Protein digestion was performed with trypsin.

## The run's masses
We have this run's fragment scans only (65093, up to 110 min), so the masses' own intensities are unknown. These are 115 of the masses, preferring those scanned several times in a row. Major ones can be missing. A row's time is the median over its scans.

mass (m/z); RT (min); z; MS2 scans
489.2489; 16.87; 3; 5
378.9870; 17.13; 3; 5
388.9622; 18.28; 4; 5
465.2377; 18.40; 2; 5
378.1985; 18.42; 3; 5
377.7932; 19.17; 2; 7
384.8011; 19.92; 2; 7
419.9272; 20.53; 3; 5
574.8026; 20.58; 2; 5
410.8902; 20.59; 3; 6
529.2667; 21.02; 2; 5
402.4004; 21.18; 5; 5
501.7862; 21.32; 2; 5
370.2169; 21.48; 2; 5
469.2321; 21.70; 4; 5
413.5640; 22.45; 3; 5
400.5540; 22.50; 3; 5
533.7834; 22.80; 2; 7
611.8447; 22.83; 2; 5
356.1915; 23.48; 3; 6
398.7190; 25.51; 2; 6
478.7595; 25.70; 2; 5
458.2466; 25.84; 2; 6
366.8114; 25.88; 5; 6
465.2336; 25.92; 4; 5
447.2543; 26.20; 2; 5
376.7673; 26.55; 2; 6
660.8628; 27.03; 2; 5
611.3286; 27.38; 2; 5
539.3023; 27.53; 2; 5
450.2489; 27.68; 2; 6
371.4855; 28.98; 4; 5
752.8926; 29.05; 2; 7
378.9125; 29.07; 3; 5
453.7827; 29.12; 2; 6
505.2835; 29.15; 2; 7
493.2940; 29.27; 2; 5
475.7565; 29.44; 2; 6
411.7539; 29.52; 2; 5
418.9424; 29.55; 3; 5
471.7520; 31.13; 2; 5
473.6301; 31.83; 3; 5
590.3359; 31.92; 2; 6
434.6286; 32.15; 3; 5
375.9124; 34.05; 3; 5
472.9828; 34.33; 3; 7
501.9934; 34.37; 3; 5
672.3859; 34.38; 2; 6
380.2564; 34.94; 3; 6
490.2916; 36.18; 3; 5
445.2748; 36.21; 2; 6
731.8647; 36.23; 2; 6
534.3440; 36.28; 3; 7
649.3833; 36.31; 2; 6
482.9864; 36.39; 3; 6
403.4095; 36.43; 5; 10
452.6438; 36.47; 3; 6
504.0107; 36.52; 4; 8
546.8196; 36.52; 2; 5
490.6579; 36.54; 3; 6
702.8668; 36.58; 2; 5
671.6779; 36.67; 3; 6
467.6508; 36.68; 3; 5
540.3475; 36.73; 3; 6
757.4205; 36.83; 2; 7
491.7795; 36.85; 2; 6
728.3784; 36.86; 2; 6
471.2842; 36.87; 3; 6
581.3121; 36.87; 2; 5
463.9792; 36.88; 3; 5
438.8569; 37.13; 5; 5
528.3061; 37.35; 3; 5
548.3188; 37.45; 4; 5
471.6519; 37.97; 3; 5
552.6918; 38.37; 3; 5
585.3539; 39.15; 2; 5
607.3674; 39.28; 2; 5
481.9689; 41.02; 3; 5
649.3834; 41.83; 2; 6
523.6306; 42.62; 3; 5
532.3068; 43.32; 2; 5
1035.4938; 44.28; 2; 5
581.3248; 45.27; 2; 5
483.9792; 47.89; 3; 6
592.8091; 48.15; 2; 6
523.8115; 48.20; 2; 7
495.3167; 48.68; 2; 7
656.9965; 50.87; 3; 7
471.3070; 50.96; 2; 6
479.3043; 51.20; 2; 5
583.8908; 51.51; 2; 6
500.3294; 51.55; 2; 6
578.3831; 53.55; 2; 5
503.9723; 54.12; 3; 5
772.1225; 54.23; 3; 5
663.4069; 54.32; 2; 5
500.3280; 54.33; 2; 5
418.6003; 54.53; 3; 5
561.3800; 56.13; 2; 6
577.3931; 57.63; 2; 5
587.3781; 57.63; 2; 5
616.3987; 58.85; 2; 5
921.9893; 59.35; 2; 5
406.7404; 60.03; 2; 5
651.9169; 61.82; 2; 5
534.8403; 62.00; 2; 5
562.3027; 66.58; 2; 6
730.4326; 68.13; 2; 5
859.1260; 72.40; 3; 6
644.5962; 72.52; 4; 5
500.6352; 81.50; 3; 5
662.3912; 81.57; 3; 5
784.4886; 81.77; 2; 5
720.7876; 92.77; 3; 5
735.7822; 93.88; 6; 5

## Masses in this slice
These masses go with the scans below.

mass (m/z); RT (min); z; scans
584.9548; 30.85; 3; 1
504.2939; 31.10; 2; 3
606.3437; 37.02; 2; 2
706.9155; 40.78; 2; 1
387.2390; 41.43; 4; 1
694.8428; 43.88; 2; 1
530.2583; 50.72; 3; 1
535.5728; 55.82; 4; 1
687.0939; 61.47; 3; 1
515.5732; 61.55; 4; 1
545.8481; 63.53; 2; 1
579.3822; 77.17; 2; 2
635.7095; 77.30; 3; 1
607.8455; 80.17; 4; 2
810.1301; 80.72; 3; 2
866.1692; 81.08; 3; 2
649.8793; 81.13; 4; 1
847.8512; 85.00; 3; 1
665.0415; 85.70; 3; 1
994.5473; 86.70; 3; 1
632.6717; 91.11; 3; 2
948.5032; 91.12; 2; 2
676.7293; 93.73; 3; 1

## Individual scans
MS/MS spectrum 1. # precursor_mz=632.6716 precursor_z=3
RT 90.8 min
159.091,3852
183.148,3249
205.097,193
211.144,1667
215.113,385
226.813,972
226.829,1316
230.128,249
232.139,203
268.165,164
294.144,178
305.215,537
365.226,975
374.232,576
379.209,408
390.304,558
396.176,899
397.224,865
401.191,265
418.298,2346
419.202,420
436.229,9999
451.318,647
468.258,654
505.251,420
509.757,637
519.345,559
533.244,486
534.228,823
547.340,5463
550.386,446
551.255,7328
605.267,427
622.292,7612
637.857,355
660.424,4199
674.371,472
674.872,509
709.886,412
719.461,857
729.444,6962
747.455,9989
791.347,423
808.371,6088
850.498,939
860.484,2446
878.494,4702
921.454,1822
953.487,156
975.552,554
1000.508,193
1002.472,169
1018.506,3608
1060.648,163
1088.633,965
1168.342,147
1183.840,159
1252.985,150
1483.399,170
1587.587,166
Suggested sequence: (+304.21)-LELSMPLWAN(+0.98)GFGR [99%]
Peak identities: 436.229 (y(4)), 747.455 (b(4)), 622.292 (y(6)), 551.255 (y(5)), 729.444 (b(4)-H2O), 808.371 (y(7)), 547.340 (b(2)), 878.494 (b(5)), 660.424 (b(3)), 159.091 (immonium W), 1018.506 (y(9)), 183.148 (int(PL-CO)), 860.484 (b(5)-H2O), 418.298 (b(1)), 921.454 (y(8)), 211.144 (int(PL)), 1088.633 (b(7)), 850.498 (a(5)), 396.176 (y(7)-NH3 2+), 397.224 (int(PLW)), 719.461 (a(4)), 534.228 (y(5)-NH3), 468.258 (int(PLWA)), 509.757 (y(9) 2+), 519.345 (a(2)), 390.304 (a(1)), 975.552 (b(6)), 305.215 (cleaved tag), 605.267 (y(6)-NH3), 791.347 (y(7)-NH3), 419.202 (y(4)-NH3), 379.209 (y(3)), 215.113 (y(2)-NH3), 232.139 (y(2)), 205.097 (int(GF))

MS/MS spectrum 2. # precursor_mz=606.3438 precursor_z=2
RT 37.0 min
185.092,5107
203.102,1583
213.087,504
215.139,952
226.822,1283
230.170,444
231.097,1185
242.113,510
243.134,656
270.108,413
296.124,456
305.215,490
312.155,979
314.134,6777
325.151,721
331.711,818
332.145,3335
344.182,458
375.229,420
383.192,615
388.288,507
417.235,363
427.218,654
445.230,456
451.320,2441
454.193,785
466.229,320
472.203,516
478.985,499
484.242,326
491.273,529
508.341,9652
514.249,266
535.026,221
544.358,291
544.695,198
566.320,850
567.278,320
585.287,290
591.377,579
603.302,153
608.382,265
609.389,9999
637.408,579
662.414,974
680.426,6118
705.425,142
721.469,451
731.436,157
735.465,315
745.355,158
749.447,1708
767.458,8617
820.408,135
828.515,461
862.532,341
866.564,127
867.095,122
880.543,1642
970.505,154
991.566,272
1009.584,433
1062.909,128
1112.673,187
Suggested sequence: TTELSATGK(+304.21) [99%]
Peak identities: 609.389 (y(3)), 508.341 (y(2)), 767.458 (y(5)), 314.134 (b(3)-H2O), 680.426 (y(4)), 185.092 (b(2)-H2O), 332.145 (b(3)), 451.320 (y(1)), 749.447 (y(5)-H2O), 880.543 (y(6)), 203.102 (b(2)), 231.097 (int(TE)), 662.414 (y(4)-H2O), 215.139 (int(EL-CO)), 331.711 (y(4)-H2O 2+), 243.134 (int(EL)), 427.218 (b(4)-H2O), 591.377 (y(3)-H2O), 213.087 (int(TE-H2O)), 305.215 (cleaved tag), 344.182 (int(TEL)), 445.230 (b(4)), 1009.584 (y(7)), 375.229 (y(5)-H2O 2+), 417.235 (a(4)), 862.532 (y(6)-H2O), 585.287 (b(6)-H2O), 991.566 (y(7)-H2O), 514.249 (b(5)-H2O), 603.302 (b(6))

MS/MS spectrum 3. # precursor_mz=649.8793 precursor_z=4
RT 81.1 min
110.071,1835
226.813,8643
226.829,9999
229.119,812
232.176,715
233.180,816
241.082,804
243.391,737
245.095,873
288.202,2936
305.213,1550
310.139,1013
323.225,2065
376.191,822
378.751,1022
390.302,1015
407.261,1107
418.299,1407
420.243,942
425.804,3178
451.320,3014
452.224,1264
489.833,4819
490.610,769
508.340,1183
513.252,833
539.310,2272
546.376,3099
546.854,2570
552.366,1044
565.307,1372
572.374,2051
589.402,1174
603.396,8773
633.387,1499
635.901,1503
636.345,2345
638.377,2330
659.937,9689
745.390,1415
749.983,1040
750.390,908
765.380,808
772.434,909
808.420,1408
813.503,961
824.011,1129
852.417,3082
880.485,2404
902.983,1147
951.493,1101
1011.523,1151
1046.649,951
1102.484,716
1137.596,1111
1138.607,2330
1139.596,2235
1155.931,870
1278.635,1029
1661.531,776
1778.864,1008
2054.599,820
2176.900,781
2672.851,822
Suggested sequence: (+304.21)-IK(+304.21)QINLPTEVSEAIYNR [99%]
Peak identities: 659.937 (b(6) 2+), 603.396 (b(5) 2+), 489.833 (b(3) 2+), 425.804 (b(2) 2+), 546.376 (b(4) 2+), 852.417 (y(7)), 636.345 (y(5)), 305.213 (cleaved tag), 418.299 (b(1)), 565.307 (y(4)), 452.224 (y(3)), 951.493 (y(8)), 749.983 (b(8)-H2O 2+), 1278.635 (y(11)), 390.302 (a(1)), 765.380 (y(6))

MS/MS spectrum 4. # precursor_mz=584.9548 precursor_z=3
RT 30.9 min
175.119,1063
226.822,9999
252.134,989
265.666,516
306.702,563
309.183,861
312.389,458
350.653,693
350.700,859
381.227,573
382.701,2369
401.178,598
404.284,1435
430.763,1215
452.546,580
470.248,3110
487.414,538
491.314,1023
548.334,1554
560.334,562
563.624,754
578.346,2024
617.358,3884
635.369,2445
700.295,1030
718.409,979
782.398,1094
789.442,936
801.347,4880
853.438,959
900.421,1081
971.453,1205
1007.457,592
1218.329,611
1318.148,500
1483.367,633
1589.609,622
Suggested sequence: (+304.21)-VSGSM(+15.99)AVTDDHSAR [99%]
Peak identities: 801.347 (y(7)), 617.358 (b(4)-H2O), 470.248 (y(4)), 635.369 (b(4)), 548.334 (b(3)), 404.284 (b(1)), 971.453 (y(9)), 782.398 (b(5)), 900.421 (y(8)), 175.119 (y(1)), 700.295 (y(6)), 491.314 (b(2)), 718.409 (b(5)-CH4SO), 853.438 (b(6)), 789.442 (b(6)-CH4SO), 563.624 (precursor-CH4SO 3+), 350.653 (y(6) 2+), 401.178 (y(7) 2+)

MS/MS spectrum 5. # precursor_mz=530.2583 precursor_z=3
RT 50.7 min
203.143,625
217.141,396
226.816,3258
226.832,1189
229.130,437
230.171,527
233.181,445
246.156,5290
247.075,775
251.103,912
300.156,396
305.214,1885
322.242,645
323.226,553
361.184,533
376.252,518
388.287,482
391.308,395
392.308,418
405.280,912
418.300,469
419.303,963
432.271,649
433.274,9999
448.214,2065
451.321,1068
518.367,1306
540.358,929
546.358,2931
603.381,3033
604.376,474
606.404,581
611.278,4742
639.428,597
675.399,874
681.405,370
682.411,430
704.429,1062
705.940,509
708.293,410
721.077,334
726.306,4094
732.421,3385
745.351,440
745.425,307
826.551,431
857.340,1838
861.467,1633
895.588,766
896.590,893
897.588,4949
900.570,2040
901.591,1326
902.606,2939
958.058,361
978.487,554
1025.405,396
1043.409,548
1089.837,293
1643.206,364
Suggested sequence: (+304.21)-QIGEMDYSDAR [99%]
Peak identities: 433.274 (b(1)), 246.156 (y(2)), 611.278 (y(5)), 726.306 (y(6)), 732.421 (b(4)), 603.381 (b(3)), 546.358 (b(2)), 448.214 (y(4)), 305.214 (cleaved tag), 857.340 (y(7)), 518.367 (a(2)), 704.429 (a(4)), 251.103 (int(YS)), 405.280 (a(1)), 247.075 (int(MD)), 978.487 (b(6)), 1043.409 (y(9)), 361.184 (y(3)), 229.130 (y(2)-NH3), 708.293 (y(6)-H2O), 1025.405 (y(9)-H2O), 300.156 (int(IGE))

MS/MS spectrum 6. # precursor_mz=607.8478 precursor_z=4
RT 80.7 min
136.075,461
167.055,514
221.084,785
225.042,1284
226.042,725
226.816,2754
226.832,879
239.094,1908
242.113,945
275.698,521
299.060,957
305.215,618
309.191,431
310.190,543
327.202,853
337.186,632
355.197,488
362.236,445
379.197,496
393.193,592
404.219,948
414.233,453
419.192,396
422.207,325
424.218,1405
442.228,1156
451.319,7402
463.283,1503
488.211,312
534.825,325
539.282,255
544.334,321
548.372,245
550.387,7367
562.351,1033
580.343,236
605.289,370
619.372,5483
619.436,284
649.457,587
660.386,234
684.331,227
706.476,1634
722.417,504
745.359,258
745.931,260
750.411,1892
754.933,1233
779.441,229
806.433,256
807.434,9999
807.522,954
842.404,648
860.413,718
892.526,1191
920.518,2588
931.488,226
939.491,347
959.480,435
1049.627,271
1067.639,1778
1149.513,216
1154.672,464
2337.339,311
Suggested sequence: (+304.21)-GTVGMGIPGSISPYTGVVK(+304.21) [99%]
Peak identities: 807.434 (b(6)), 451.319 (y(1)), 550.387 (y(2)), 619.372 (b(4)), 920.518 (b(7)), 750.411 (b(5)), 1067.639 (y(7)), 706.476 (y(4)), 463.283 (b(2)), 754.933 (y(12) 2+), 892.526 (a(7)), 442.228 (int(PGSIS)), 562.351 (b(3)), 807.522 (y(5)), 242.113 (int(PGS)), 305.215 (cleaved tag), 649.457 (y(3)), 275.698 (y(2) 2+), 722.417 (a(5)), 355.197 (int(IPGS)), 1154.672 (y(8)), 136.075 (immonium Y), 362.236 (b(1)), 419.192 (int(PYTG)), 544.334 (b(3)-H2O), 1049.627 (y(7)-H2O), 745.931 (y(12)-H2O 2+), 539.282 (int(PGSISP)), 779.441 (a(6))

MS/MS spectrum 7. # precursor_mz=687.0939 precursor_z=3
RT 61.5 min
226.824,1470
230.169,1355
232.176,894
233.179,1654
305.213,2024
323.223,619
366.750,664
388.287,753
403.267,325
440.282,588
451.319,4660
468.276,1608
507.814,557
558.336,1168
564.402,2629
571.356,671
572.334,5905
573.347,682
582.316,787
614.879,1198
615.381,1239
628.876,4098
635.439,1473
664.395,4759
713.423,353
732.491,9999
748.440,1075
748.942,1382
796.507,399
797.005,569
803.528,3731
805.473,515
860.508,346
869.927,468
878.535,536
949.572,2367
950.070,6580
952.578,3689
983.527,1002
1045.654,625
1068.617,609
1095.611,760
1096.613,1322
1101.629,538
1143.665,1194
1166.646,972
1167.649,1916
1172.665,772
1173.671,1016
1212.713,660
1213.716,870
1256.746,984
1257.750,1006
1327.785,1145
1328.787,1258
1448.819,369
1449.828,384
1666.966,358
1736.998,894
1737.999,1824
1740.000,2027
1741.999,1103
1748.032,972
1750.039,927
Suggested sequence: (+304.21)-YNK(+304.21)EIAPALK(+304.21) [99%]
Peak identities: 732.491 (y(4)), 572.334 (b(4) 2+), 664.395 (b(6) 2+), 451.319 (y(1)), 628.876 (b(5) 2+), 803.528 (y(5)), 564.402 (y(2)), 305.213 (cleaved tag), 468.276 (b(1)), 635.439 (y(3)), 748.942 (b(8) 2+ isotope), 1328.787 (b(6) isotope), 1143.665 (b(4)), 1327.785 (b(6)), 748.440 (b(8) 2+), 1257.750 (b(5) isotope), 1256.746 (b(5)), 582.316 (b(2)), 366.750 (y(4) 2+), 1045.654 (y(7)), 440.282 (a(1)), 797.005 (y(9) 2+ isotope), 507.814 (b(3) 2+), 796.507 (y(9) 2+)

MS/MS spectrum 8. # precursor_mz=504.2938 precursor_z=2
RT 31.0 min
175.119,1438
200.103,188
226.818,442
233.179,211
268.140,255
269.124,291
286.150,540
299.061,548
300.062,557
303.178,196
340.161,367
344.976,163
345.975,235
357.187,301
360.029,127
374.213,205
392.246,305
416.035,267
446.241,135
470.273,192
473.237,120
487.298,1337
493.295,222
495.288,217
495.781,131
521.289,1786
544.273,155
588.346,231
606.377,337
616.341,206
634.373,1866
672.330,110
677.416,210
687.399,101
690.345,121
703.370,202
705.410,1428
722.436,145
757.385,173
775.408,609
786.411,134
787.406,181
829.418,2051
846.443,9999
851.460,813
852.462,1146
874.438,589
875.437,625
Suggested sequence: (+304.21)-SELAAGR [98%]
Peak identities: 634.373 (b(3)), 521.289 (b(2)), 175.119 (y(1)), 705.410 (b(4)), 487.298 (y(5)), 286.150 (y(3)-NH3), 606.377 (a(3)), 392.246 (b(1)), 357.187 (y(4)-NH3), 493.295 (a(2)), 495.288 (precursor-H2O 2+), 677.416 (a(4)), 616.341 (y(6)), 374.213 (y(4)), 303.178 (y(3)), 470.273 (y(5)-NH3), 200.103 (int(AAG)), 495.781 (precursor-NH3 2+), 687.399 (b(4)-H2O)

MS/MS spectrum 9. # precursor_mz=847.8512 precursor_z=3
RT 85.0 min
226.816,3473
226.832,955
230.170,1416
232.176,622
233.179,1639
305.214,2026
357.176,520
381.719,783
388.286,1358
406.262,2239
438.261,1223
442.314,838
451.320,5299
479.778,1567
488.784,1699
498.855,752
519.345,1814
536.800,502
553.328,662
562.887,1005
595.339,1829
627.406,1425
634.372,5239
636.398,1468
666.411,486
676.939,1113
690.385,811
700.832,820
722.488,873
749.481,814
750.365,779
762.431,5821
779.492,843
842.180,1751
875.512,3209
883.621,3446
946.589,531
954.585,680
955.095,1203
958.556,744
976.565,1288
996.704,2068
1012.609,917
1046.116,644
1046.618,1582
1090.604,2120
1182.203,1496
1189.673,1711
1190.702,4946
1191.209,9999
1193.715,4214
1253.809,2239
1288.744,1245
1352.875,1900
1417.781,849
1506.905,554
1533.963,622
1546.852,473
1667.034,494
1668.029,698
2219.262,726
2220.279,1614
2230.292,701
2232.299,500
Suggested sequence: (+304.21)-TIDQITNVVEQIK(+304.21)K(+304.21) [99%]
Peak identities: 762.431 (b(4)), 451.320 (y(1)), 634.372 (b(3)), 883.621 (y(2)), 875.512 (b(5)), 406.262 (b(1)), 1253.809 (y(5)), 1090.604 (b(7)), 996.704 (y(3)), 305.214 (cleaved tag), 1352.875 (y(6)), 519.345 (b(2)), 842.180 (precursor-NH3 3+), 1189.673 (b(8)), 1046.618 (b(13) 2+ isotope), 627.406 (y(5) 2+), 976.565 (b(6)), 1288.744 (b(9)), 955.095 (y(11) 2+ isotope), 676.939 (y(6) 2+), 562.887 (y(4) 2+), 1417.781 (b(10)), 442.314 (y(2) 2+), 498.855 (y(3) 2+), 958.556 (b(6)-H2O), 1668.029 (y(9) isotope), 954.585 (y(11) 2+), 1046.116 (b(13) 2+), 357.176 (int(IDQ)), 1667.034 (y(9))

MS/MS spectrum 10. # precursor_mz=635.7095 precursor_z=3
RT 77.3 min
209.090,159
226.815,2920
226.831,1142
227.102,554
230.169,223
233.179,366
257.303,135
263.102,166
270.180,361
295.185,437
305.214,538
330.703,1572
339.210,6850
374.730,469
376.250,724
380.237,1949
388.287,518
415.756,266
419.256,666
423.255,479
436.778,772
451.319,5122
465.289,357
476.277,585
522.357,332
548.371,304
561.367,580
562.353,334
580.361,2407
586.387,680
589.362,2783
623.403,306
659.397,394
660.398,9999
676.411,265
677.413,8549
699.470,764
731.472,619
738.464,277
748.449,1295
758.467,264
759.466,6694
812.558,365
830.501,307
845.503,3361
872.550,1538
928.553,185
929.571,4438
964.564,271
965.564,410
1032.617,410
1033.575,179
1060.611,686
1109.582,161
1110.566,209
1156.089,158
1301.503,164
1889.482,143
Suggested sequence: (+304.21)-NGLAVLGMPAPEK(+304.21) [99%]
Peak identities: 660.398 (b(4)), 677.413 (y(3)), 339.210 (y(3) 2+), 759.466 (b(5)), 451.319 (y(1)), 929.571 (b(7)), 845.503 (y(5)), 589.362 (b(3)), 580.361 (y(2)), 872.550 (b(6)), 748.449 (y(4)), 1060.611 (b(8)), 419.256 (b(1)), 731.472 (a(5)), 476.277 (b(2)), 561.367 (a(3)), 227.102 (int(PE)), 305.214 (cleaved tag), 423.255 (y(5) 2+), 374.730 (y(4) 2+), 1032.617 (a(8)), 659.397 (y(3)-H2O), 270.180 (int(VLG)), 562.353 (y(2)-H2O), 209.090 (int(PE-H2O))
Likely co-fragmented peptide: (+304.21)-APLLLQPETSVK(+304.21) (3+, m/z 635.40): 586.387 (b(3)), 699.470 (b(4)), 738.464 (y(4)), 812.558 (b(5)), 964.564 (y(6))

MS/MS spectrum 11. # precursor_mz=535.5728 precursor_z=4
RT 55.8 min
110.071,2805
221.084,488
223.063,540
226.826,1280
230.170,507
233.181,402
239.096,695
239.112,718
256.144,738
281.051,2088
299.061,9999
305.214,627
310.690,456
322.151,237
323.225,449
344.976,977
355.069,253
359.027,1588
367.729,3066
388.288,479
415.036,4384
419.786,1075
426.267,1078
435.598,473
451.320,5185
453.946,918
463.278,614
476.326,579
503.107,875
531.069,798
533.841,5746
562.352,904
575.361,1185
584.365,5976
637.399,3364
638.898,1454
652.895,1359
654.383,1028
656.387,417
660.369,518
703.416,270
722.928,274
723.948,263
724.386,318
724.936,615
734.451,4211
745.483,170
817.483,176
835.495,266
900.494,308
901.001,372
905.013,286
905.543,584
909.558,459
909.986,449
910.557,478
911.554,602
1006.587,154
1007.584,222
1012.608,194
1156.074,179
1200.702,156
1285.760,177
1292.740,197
Suggested sequence: (+304.21)-TK(+304.21)IDTHTPWK(+304.21) [99%]
Peak identities: 584.365 (b(5) 2+), 533.841 (b(4) 2+), 451.320 (y(1)), 734.451 (y(3)), 637.399 (y(2)), 367.729 (y(3) 2+), 110.071 (immonium H), 652.895 (b(6) 2+), 575.361 (b(5)-H2O 2+), 419.786 (b(2) 2+), 531.069 (precursor-H2O 4+), 239.112 (int(TH)), 305.214 (cleaved tag), 476.326 (b(3) 2+), 435.598 (b(6) 3+), 310.690 (y(2)-NH3 2+), 703.416 (b(7) 2+), 835.495 (y(4)), 817.483 (y(4)-H2O)

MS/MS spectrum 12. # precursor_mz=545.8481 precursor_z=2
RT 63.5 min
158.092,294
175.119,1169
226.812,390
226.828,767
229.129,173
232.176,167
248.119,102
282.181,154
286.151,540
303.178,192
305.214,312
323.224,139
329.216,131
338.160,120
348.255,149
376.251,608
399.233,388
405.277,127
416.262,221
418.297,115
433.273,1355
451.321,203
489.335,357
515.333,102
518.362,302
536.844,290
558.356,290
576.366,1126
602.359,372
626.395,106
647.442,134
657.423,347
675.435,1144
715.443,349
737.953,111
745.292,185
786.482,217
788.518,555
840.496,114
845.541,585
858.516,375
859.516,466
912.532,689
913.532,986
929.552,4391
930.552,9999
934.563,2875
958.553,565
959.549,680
Suggested sequence: (+304.21)-ALSVLGAR [99%]
Peak identities: 175.119 (y(1)), 675.435 (b(4)), 576.366 (b(3)), 376.251 (b(1)), 845.541 (b(6)), 788.518 (b(5)), 286.151 (y(3)-NH3), 399.233 (y(4)-NH3), 602.359 (y(6)), 489.335 (b(2)), 715.443 (y(7)), 657.423 (b(4)-H2O), 305.214 (cleaved tag), 158.092 (y(1)-NH3), 536.844 (precursor-H2O 2+), 558.356 (b(3)-H2O), 416.262 (y(4)), 303.178 (y(3)), 229.129 (y(2)-NH3), 348.255 (a(1)), 647.442 (a(4)), 515.333 (y(5))

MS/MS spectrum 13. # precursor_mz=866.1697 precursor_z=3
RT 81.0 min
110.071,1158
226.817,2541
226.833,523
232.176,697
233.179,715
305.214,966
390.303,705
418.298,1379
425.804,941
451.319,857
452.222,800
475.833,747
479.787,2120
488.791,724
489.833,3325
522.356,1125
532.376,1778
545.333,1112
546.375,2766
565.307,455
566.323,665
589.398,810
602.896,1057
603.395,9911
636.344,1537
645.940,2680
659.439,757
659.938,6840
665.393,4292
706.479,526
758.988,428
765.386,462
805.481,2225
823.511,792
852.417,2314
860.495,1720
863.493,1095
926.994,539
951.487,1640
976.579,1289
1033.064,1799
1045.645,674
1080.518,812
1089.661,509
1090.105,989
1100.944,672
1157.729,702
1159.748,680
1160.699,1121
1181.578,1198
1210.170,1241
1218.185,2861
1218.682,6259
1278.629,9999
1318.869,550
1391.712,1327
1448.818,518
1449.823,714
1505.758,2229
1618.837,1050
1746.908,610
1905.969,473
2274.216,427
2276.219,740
The same neutral mass as scan 3, in a different charge state and at about the same time. Recurring here: scan 3's b(6) 2+, y(3), y(4), y(5), y(6), y(7), y(8) and y(11).
Suggested sequence: (+304.21)-IK(+304.21)QINLPTEVSEAIYNR [99%]
Peak identities: 1278.629 (y(11)), 603.395 (b(5) 2+), 659.938 (b(6) 2+), 489.833 (b(3) 2+), 546.375 (b(4) 2+), 852.417 (y(7)), 1505.758 (y(13)), 860.495 (precursor-NH3 3+), 951.487 (y(8)), 636.344 (y(5)), 418.298 (b(1)), 1391.712 (y(12)), 1181.578 (y(10)), 1618.837 (y(14)), 1090.105 (y(16) 2+), 305.214 (cleaved tag), 425.804 (b(2) 2+), 452.222 (y(3)), 823.511 (b(9) 2+), 390.303 (a(1)), 1746.908 (y(15)), 1318.869 (b(6)), 765.386 (y(6)), 565.307 (y(4)), 758.988 (b(8) 2+)
Likely co-fragmented peptide: (+304.21)-GFGVPTLIAVHPENDPK(+304.21)GEGMAIAK(+304.21) (4+, m/z 865.99): 451.319 (y(1)), 522.356 (y(2)), 566.323 (b(3)), 665.393 (b(4)), 706.479 (y(4)), 863.493 (b(6)), 976.579 (b(7)), 1089.661 (b(8)), 1160.699 (b(9))

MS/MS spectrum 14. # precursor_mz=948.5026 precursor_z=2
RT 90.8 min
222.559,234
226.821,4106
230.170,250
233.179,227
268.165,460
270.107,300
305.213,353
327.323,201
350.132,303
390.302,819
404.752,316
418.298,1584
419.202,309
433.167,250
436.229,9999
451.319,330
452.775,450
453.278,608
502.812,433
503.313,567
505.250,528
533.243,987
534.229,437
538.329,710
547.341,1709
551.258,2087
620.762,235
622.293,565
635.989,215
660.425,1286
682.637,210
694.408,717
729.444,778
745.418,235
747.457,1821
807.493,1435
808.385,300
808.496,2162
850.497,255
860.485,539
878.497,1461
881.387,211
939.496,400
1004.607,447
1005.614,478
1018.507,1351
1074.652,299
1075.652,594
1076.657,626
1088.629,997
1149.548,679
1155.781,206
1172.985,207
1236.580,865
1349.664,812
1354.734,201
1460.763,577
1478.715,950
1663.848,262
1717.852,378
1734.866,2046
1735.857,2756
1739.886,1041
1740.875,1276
Same neutral mass as scan 1, at another charge and at about the same time. Recurring here: scan 1's b(3), b(4), b(5), b(7), y(4), y(5), y(6) and y(9).
Suggested sequence: (+304.21)-LELSMPLWAN(+0.98)GFGR [99%]
Peak identities: 436.229 (y(4)), 551.258 (y(5)), 747.457 (b(4)), 547.341 (b(2)), 418.298 (b(1)), 878.497 (b(5)), 1018.507 (y(9)), 660.425 (b(3)), 1088.629 (b(7)), 1478.715 (y(13)), 1236.580 (y(11)), 390.302 (a(1)), 1349.664 (y(12)), 729.444 (b(4)-H2O), 1149.548 (y(10)), 1460.763 (b(10)), 622.293 (y(6)), 860.485 (b(5)-H2O), 534.229 (y(5)-NH3), 939.496 (precursor-H2O 2+), 305.213 (cleaved tag), 419.202 (y(4)-NH3), 850.497 (a(5))

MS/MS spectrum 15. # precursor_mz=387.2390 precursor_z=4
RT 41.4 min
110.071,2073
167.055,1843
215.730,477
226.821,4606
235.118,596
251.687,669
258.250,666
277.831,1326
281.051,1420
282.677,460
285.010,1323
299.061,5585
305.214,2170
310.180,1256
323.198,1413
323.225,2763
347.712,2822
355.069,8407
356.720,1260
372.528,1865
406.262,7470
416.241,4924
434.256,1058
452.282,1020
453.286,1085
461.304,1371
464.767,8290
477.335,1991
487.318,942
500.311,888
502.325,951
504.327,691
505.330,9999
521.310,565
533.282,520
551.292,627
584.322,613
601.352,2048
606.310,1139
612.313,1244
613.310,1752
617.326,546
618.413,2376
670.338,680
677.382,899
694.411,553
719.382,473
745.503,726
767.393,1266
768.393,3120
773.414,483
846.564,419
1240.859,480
Suggested sequence: none found

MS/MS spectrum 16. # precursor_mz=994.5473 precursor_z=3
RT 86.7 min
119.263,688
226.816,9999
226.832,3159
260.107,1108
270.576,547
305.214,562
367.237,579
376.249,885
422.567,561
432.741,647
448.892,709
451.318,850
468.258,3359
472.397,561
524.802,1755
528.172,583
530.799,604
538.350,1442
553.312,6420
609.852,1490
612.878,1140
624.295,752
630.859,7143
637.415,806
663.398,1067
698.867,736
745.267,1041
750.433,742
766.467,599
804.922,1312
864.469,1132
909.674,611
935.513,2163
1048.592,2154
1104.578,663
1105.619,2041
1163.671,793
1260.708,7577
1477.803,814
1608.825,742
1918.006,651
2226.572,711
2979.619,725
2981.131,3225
Suggested sequence: (+304.21)-AVSTSNALGLMQMIPPTAQEVSK(+304.21) [99%]
Peak identities: 1260.708 (y(9)), 630.859 (y(9) 2+), 935.513 (b(7)), 1048.592 (b(8)), 1105.619 (b(9)), 524.802 (y(7)-H2O 2+), 538.350 (y(2)), 864.469 (b(6)), 260.107 (int(MQ)), 663.398 (b(4)), 376.249 (b(1)), 451.318 (y(1)), 1477.803 (b(12)), 637.415 (y(3)), 1163.671 (y(8)), 624.295 (int(PPTAQE)), 1608.825 (b(13)), 750.433 (b(5)), 766.467 (y(4)), 305.214 (cleaved tag)

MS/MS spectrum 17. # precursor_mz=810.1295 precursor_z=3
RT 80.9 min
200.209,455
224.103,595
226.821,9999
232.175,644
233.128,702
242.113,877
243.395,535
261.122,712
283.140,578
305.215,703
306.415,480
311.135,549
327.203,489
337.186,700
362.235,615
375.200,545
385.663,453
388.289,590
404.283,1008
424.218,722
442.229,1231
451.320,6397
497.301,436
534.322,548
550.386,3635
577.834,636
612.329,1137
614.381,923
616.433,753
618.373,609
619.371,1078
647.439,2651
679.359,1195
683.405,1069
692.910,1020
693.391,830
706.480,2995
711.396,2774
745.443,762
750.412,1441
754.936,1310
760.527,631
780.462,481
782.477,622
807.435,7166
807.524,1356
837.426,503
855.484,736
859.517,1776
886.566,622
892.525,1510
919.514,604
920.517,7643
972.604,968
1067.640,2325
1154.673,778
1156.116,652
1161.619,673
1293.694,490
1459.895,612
Same neutral mass as scan 6, at another charge and at about the same time. Shared peaks include that scan's b(7), y(1), y(2), y(4), y(5), y(7), y(8) and y(12) 2+.
Suggested sequence: (+304.21)-GTVGMGIPGSISPYTGVVK(+304.21) [99%]
Peak identities: 920.517 (b(7)), 807.435 (b(6)), 451.320 (y(1)), 550.386 (y(2)), 706.480 (y(4)), 1067.640 (y(7)), 892.525 (a(7)), 750.412 (b(5)), 807.524 (y(5)), 754.936 (y(12) 2+), 442.229 (int(PGSIS)), 619.371 (b(4)), 242.113 (int(PGS)), 1154.673 (y(8)), 261.122 (int(PY)), 305.215 (cleaved tag), 233.128 (int(PY-CO)), 1161.619 (b(10)), 577.834 (y(8) 2+), 362.235 (b(1)), 224.103 (int(PGS-H2O)), 534.322 (y(7) 2+)

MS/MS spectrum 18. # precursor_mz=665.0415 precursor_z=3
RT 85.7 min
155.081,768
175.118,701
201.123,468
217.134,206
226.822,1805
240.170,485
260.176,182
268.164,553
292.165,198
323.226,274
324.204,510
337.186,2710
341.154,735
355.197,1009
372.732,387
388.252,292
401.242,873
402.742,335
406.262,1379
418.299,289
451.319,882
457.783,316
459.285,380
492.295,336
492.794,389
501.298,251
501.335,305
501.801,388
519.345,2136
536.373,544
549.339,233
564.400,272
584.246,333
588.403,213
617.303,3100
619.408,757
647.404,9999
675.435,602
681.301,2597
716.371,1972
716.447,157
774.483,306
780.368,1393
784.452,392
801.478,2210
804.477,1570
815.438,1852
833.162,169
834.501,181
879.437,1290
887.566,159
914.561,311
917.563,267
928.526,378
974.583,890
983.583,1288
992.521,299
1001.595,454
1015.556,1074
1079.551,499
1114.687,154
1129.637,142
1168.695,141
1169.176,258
Suggested sequence: (+304.21)-TLQPGLSLVVPFM(+15.99)DR [99%]
Peak identities: 647.404 (b(3)), 617.303 (y(5)-CH4SO), 681.301 (y(5)), 801.478 (b(5)), 519.345 (b(2)), 716.371 (y(6)-CH4SO), 815.438 (y(7)-CH4SO), 780.368 (y(6)), 406.262 (b(1)), 879.437 (y(7)), 983.583 (b(7)-H2O), 1015.556 (y(9)-CH4SO), 355.197 (int(PGLS)), 155.081 (int(PG)), 619.408 (a(3)), 341.154 (y(5) 2+), 175.118 (y(1)), 268.164 (int(PGL)), 1079.551 (y(9)), 201.123 (int(LS)), 1001.595 (b(7)), 784.452 (b(5)-NH3), 928.526 (y(8)-CH4SO), 584.246 (y(4)), 914.561 (b(6)), 501.335 (b(2)-H2O), 992.521 (y(8))

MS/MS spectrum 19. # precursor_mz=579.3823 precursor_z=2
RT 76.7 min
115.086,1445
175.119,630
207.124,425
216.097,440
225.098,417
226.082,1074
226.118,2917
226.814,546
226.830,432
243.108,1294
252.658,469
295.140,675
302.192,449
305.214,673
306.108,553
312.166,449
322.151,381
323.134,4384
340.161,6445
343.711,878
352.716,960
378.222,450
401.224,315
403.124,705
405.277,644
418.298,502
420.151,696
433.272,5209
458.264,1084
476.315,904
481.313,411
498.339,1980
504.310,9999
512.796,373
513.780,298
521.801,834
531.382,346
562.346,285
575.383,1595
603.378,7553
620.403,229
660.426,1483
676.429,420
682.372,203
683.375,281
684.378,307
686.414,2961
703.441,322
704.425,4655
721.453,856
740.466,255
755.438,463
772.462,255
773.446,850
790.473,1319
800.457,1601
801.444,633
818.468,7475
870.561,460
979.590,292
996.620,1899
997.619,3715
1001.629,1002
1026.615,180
Suggested sequence: (+304.21)-LIEPLIR [90%]
Peak identities: 498.339 (y(4)), 660.426 (b(3)), 305.214 (cleaved tag), 175.119 (y(1)), 418.298 (b(1)), 870.561 (b(5)), 481.313 (y(4)-NH3), 531.382 (b(2)), 740.466 (y(6))

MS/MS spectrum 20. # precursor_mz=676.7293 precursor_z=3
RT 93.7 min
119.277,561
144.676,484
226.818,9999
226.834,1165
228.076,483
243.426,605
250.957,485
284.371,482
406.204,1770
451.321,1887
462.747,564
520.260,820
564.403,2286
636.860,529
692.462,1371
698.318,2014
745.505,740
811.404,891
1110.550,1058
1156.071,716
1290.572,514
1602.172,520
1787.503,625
Suggested sequence: (+304.21)-DMM(+15.99)LLDALIQLK(+304.21) [50%]; else (+304.21)-DM(+15.99)MLLDALIQLK(+304.21) [45%]
The peaks do not settle the modification site.
Peak identities under the best match: 564.403 (y(2)), 698.318 (b(3)), 451.321 (y(1)), 692.462 (y(3)), 1110.550 (b(7)), 811.404 (b(4))

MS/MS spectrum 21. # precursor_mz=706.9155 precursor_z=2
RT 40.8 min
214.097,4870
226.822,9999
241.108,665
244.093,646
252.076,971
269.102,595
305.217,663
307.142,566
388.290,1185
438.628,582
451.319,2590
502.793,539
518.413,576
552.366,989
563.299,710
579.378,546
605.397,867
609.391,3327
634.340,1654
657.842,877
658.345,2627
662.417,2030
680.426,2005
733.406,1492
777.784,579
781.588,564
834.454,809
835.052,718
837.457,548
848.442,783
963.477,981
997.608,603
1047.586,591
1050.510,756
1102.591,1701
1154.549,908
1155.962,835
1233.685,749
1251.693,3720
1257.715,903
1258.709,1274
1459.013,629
Suggested sequence: (+304.21)-EEAVTQK(+304.21) [95%]
Peak identities: 451.319 (y(1)), 662.417 (y(3)-H2O), 680.426 (y(3)), 634.340 (b(3)), 733.406 (b(4)), 834.454 (b(5)), 563.299 (b(2)), 579.378 (y(2))

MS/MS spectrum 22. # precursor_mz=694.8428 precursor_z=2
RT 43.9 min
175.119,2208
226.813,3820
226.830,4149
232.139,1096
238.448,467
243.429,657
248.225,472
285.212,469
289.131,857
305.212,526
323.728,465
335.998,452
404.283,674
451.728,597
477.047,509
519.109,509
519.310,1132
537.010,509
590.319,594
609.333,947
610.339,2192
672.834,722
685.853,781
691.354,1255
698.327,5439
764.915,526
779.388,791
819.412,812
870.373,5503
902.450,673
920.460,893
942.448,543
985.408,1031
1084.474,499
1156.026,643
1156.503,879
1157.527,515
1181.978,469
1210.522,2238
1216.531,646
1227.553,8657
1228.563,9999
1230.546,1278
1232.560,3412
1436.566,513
Suggested sequence: (+304.21)-VDGDQTYMR [99%]
Peak identities: 870.373 (y(7)), 698.327 (y(5)), 175.119 (y(1)), 691.354 (b(4)), 519.310 (b(2)), 985.408 (y(8)), 920.460 (b(6)), 289.131 (y(2)-NH3), 819.412 (b(5)), 404.283 (b(1)), 902.450 (b(6)-H2O), 305.212 (cleaved tag)

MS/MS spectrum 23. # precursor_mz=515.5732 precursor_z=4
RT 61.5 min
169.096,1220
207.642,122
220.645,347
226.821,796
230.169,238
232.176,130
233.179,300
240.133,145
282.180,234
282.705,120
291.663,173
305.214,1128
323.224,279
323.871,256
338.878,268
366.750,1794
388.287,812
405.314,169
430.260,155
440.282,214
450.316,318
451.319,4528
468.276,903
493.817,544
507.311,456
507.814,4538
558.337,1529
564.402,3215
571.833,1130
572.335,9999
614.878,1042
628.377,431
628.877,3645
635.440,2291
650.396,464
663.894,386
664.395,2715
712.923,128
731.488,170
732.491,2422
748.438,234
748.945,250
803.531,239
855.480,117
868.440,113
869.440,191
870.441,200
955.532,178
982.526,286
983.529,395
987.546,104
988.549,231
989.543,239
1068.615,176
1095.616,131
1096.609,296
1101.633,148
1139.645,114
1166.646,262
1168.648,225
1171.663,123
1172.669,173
Same neutral mass as scan 7, in a different charge state and at about the same time. Recurring here: scan 7's b(6) 2+, b(8) 2+, y(1), y(2), y(3), y(4), y(4) 2+ and y(5).
Suggested sequence: (+304.21)-YNK(+304.21)EIAPALK(+304.21) [99%]
Peak identities: 572.335 (b(4) 2+), 507.814 (b(3) 2+), 451.319 (y(1)), 628.877 (b(5) 2+), 564.402 (y(2)), 664.395 (b(6) 2+), 732.491 (y(4)), 635.440 (y(3)), 366.750 (y(4) 2+), 169.096 (int(AP)), 305.214 (cleaved tag), 468.276 (b(1)), 748.945 (b(8) 2+ isotope), 803.531 (y(5)), 748.438 (b(8) 2+), 282.180 (int(IAP)), 440.282 (a(1)), 240.133 (int(APA)), 712.923 (b(7) 2+), 282.705 (y(2) 2+)

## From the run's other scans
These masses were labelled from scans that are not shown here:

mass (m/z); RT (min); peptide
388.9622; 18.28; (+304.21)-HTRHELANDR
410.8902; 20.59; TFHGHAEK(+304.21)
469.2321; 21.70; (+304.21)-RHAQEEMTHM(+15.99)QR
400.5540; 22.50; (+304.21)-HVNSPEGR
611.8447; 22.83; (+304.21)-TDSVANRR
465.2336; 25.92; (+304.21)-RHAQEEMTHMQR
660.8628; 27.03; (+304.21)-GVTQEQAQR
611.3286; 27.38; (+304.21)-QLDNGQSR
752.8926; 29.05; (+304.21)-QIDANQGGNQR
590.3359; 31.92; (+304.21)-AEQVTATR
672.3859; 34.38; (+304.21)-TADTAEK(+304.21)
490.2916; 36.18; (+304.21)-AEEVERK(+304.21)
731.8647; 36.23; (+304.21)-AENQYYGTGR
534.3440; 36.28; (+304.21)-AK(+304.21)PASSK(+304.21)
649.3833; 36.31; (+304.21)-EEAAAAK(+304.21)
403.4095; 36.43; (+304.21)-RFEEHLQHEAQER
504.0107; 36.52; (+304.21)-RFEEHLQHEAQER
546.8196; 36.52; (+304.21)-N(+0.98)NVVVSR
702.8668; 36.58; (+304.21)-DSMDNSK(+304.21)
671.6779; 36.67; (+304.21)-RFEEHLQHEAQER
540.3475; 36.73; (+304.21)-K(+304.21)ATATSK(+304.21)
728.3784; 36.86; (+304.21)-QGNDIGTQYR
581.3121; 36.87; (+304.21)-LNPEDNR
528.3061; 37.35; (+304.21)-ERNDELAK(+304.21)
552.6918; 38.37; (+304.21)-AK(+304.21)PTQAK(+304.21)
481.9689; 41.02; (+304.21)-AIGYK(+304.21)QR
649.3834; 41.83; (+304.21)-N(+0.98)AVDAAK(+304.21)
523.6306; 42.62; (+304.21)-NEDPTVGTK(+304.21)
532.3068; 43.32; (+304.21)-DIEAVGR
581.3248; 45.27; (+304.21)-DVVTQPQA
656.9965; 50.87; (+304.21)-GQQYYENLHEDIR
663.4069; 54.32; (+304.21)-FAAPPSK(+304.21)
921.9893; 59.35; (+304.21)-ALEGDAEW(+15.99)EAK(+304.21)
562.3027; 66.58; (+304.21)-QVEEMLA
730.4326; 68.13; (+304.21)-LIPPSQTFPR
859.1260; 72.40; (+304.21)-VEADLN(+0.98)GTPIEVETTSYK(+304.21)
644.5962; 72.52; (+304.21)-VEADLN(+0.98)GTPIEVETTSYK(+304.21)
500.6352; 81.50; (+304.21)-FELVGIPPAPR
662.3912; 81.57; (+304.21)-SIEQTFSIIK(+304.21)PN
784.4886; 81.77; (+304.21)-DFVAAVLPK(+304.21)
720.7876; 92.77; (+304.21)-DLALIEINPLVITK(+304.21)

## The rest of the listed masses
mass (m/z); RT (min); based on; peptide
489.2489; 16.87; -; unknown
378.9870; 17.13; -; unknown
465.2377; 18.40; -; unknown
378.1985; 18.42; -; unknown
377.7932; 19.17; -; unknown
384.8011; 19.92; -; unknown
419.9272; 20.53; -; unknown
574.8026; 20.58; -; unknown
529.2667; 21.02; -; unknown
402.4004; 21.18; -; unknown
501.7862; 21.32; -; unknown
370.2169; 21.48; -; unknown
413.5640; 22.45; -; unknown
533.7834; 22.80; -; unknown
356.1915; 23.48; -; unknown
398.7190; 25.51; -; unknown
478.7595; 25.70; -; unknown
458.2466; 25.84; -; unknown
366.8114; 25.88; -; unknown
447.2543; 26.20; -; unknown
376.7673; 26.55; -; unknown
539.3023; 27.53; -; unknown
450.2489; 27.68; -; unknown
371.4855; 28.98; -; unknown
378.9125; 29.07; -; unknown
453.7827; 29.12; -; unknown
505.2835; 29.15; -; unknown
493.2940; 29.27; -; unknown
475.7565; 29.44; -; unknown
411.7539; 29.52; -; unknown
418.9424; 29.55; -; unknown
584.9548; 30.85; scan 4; (+304.21)-VSGSM(+15.99)AVTDDHSAR
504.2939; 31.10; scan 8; (+304.21)-SELAAGR
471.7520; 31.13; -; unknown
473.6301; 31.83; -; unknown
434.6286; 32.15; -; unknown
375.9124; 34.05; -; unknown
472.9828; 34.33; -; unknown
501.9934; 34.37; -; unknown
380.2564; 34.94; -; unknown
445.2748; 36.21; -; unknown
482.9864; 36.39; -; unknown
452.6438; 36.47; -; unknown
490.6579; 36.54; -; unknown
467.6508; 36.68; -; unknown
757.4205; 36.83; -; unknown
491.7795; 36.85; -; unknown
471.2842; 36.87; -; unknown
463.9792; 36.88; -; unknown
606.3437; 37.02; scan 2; TTELSATGK(+304.21)
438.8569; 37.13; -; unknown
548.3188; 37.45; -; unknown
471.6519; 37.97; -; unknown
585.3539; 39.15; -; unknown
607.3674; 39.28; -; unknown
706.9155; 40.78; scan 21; (+304.21)-EEAVTQK(+304.21)
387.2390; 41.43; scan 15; unknown
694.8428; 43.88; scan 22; (+304.21)-VDGDQTYMR
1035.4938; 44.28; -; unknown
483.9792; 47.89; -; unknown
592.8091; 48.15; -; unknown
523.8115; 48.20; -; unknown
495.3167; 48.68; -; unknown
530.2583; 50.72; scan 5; (+304.21)-QIGEMDYSDAR
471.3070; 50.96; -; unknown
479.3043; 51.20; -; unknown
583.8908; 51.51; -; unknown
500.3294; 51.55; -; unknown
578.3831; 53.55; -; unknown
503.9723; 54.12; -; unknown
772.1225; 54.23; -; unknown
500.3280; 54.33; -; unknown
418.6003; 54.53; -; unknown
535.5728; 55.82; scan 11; (+304.21)-TK(+304.21)IDTHTPWK(+304.21)
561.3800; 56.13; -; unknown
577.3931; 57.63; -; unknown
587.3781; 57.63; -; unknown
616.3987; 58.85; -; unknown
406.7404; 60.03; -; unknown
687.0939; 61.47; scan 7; (+304.21)-YNK(+304.21)EIAPALK(+304.21)
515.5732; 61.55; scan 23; (+304.21)-YNK(+304.21)EIAPALK(+304.21)
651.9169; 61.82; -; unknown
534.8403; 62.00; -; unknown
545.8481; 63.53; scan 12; (+304.21)-ALSVLGAR
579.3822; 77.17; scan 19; (+304.21)-LIEPLIR
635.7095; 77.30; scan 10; (+304.21)-NGLAVLGMPAPEK(+304.21)
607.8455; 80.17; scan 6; (+304.21)-GTVGMGIPGSISPYTGVVK(+304.21)
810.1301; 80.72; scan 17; (+304.21)-GTVGMGIPGSISPYTGVVK(+304.21)
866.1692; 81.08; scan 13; (+304.21)-IK(+304.21)QINLPTEVSEAIYNR
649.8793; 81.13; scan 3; (+304.21)-IK(+304.21)QINLPTEVSEAIYNR
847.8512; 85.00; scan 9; (+304.21)-TIDQITNVVEQIK(+304.21)K(+304.21)
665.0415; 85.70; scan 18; (+304.21)-TLQPGLSLVVPFM(+15.99)DR
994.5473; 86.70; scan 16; (+304.21)-AVSTSNALGLMQMIPPTAQEVSK(+304.21)
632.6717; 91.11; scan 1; (+304.21)-LELSMPLWAN(+0.98)GFGR
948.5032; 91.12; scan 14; (+304.21)-LELSMPLWAN(+0.98)GFGR
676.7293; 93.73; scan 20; (+304.21)-DMM(+15.99)LLDALIQLK(+304.21) (site uncertain)
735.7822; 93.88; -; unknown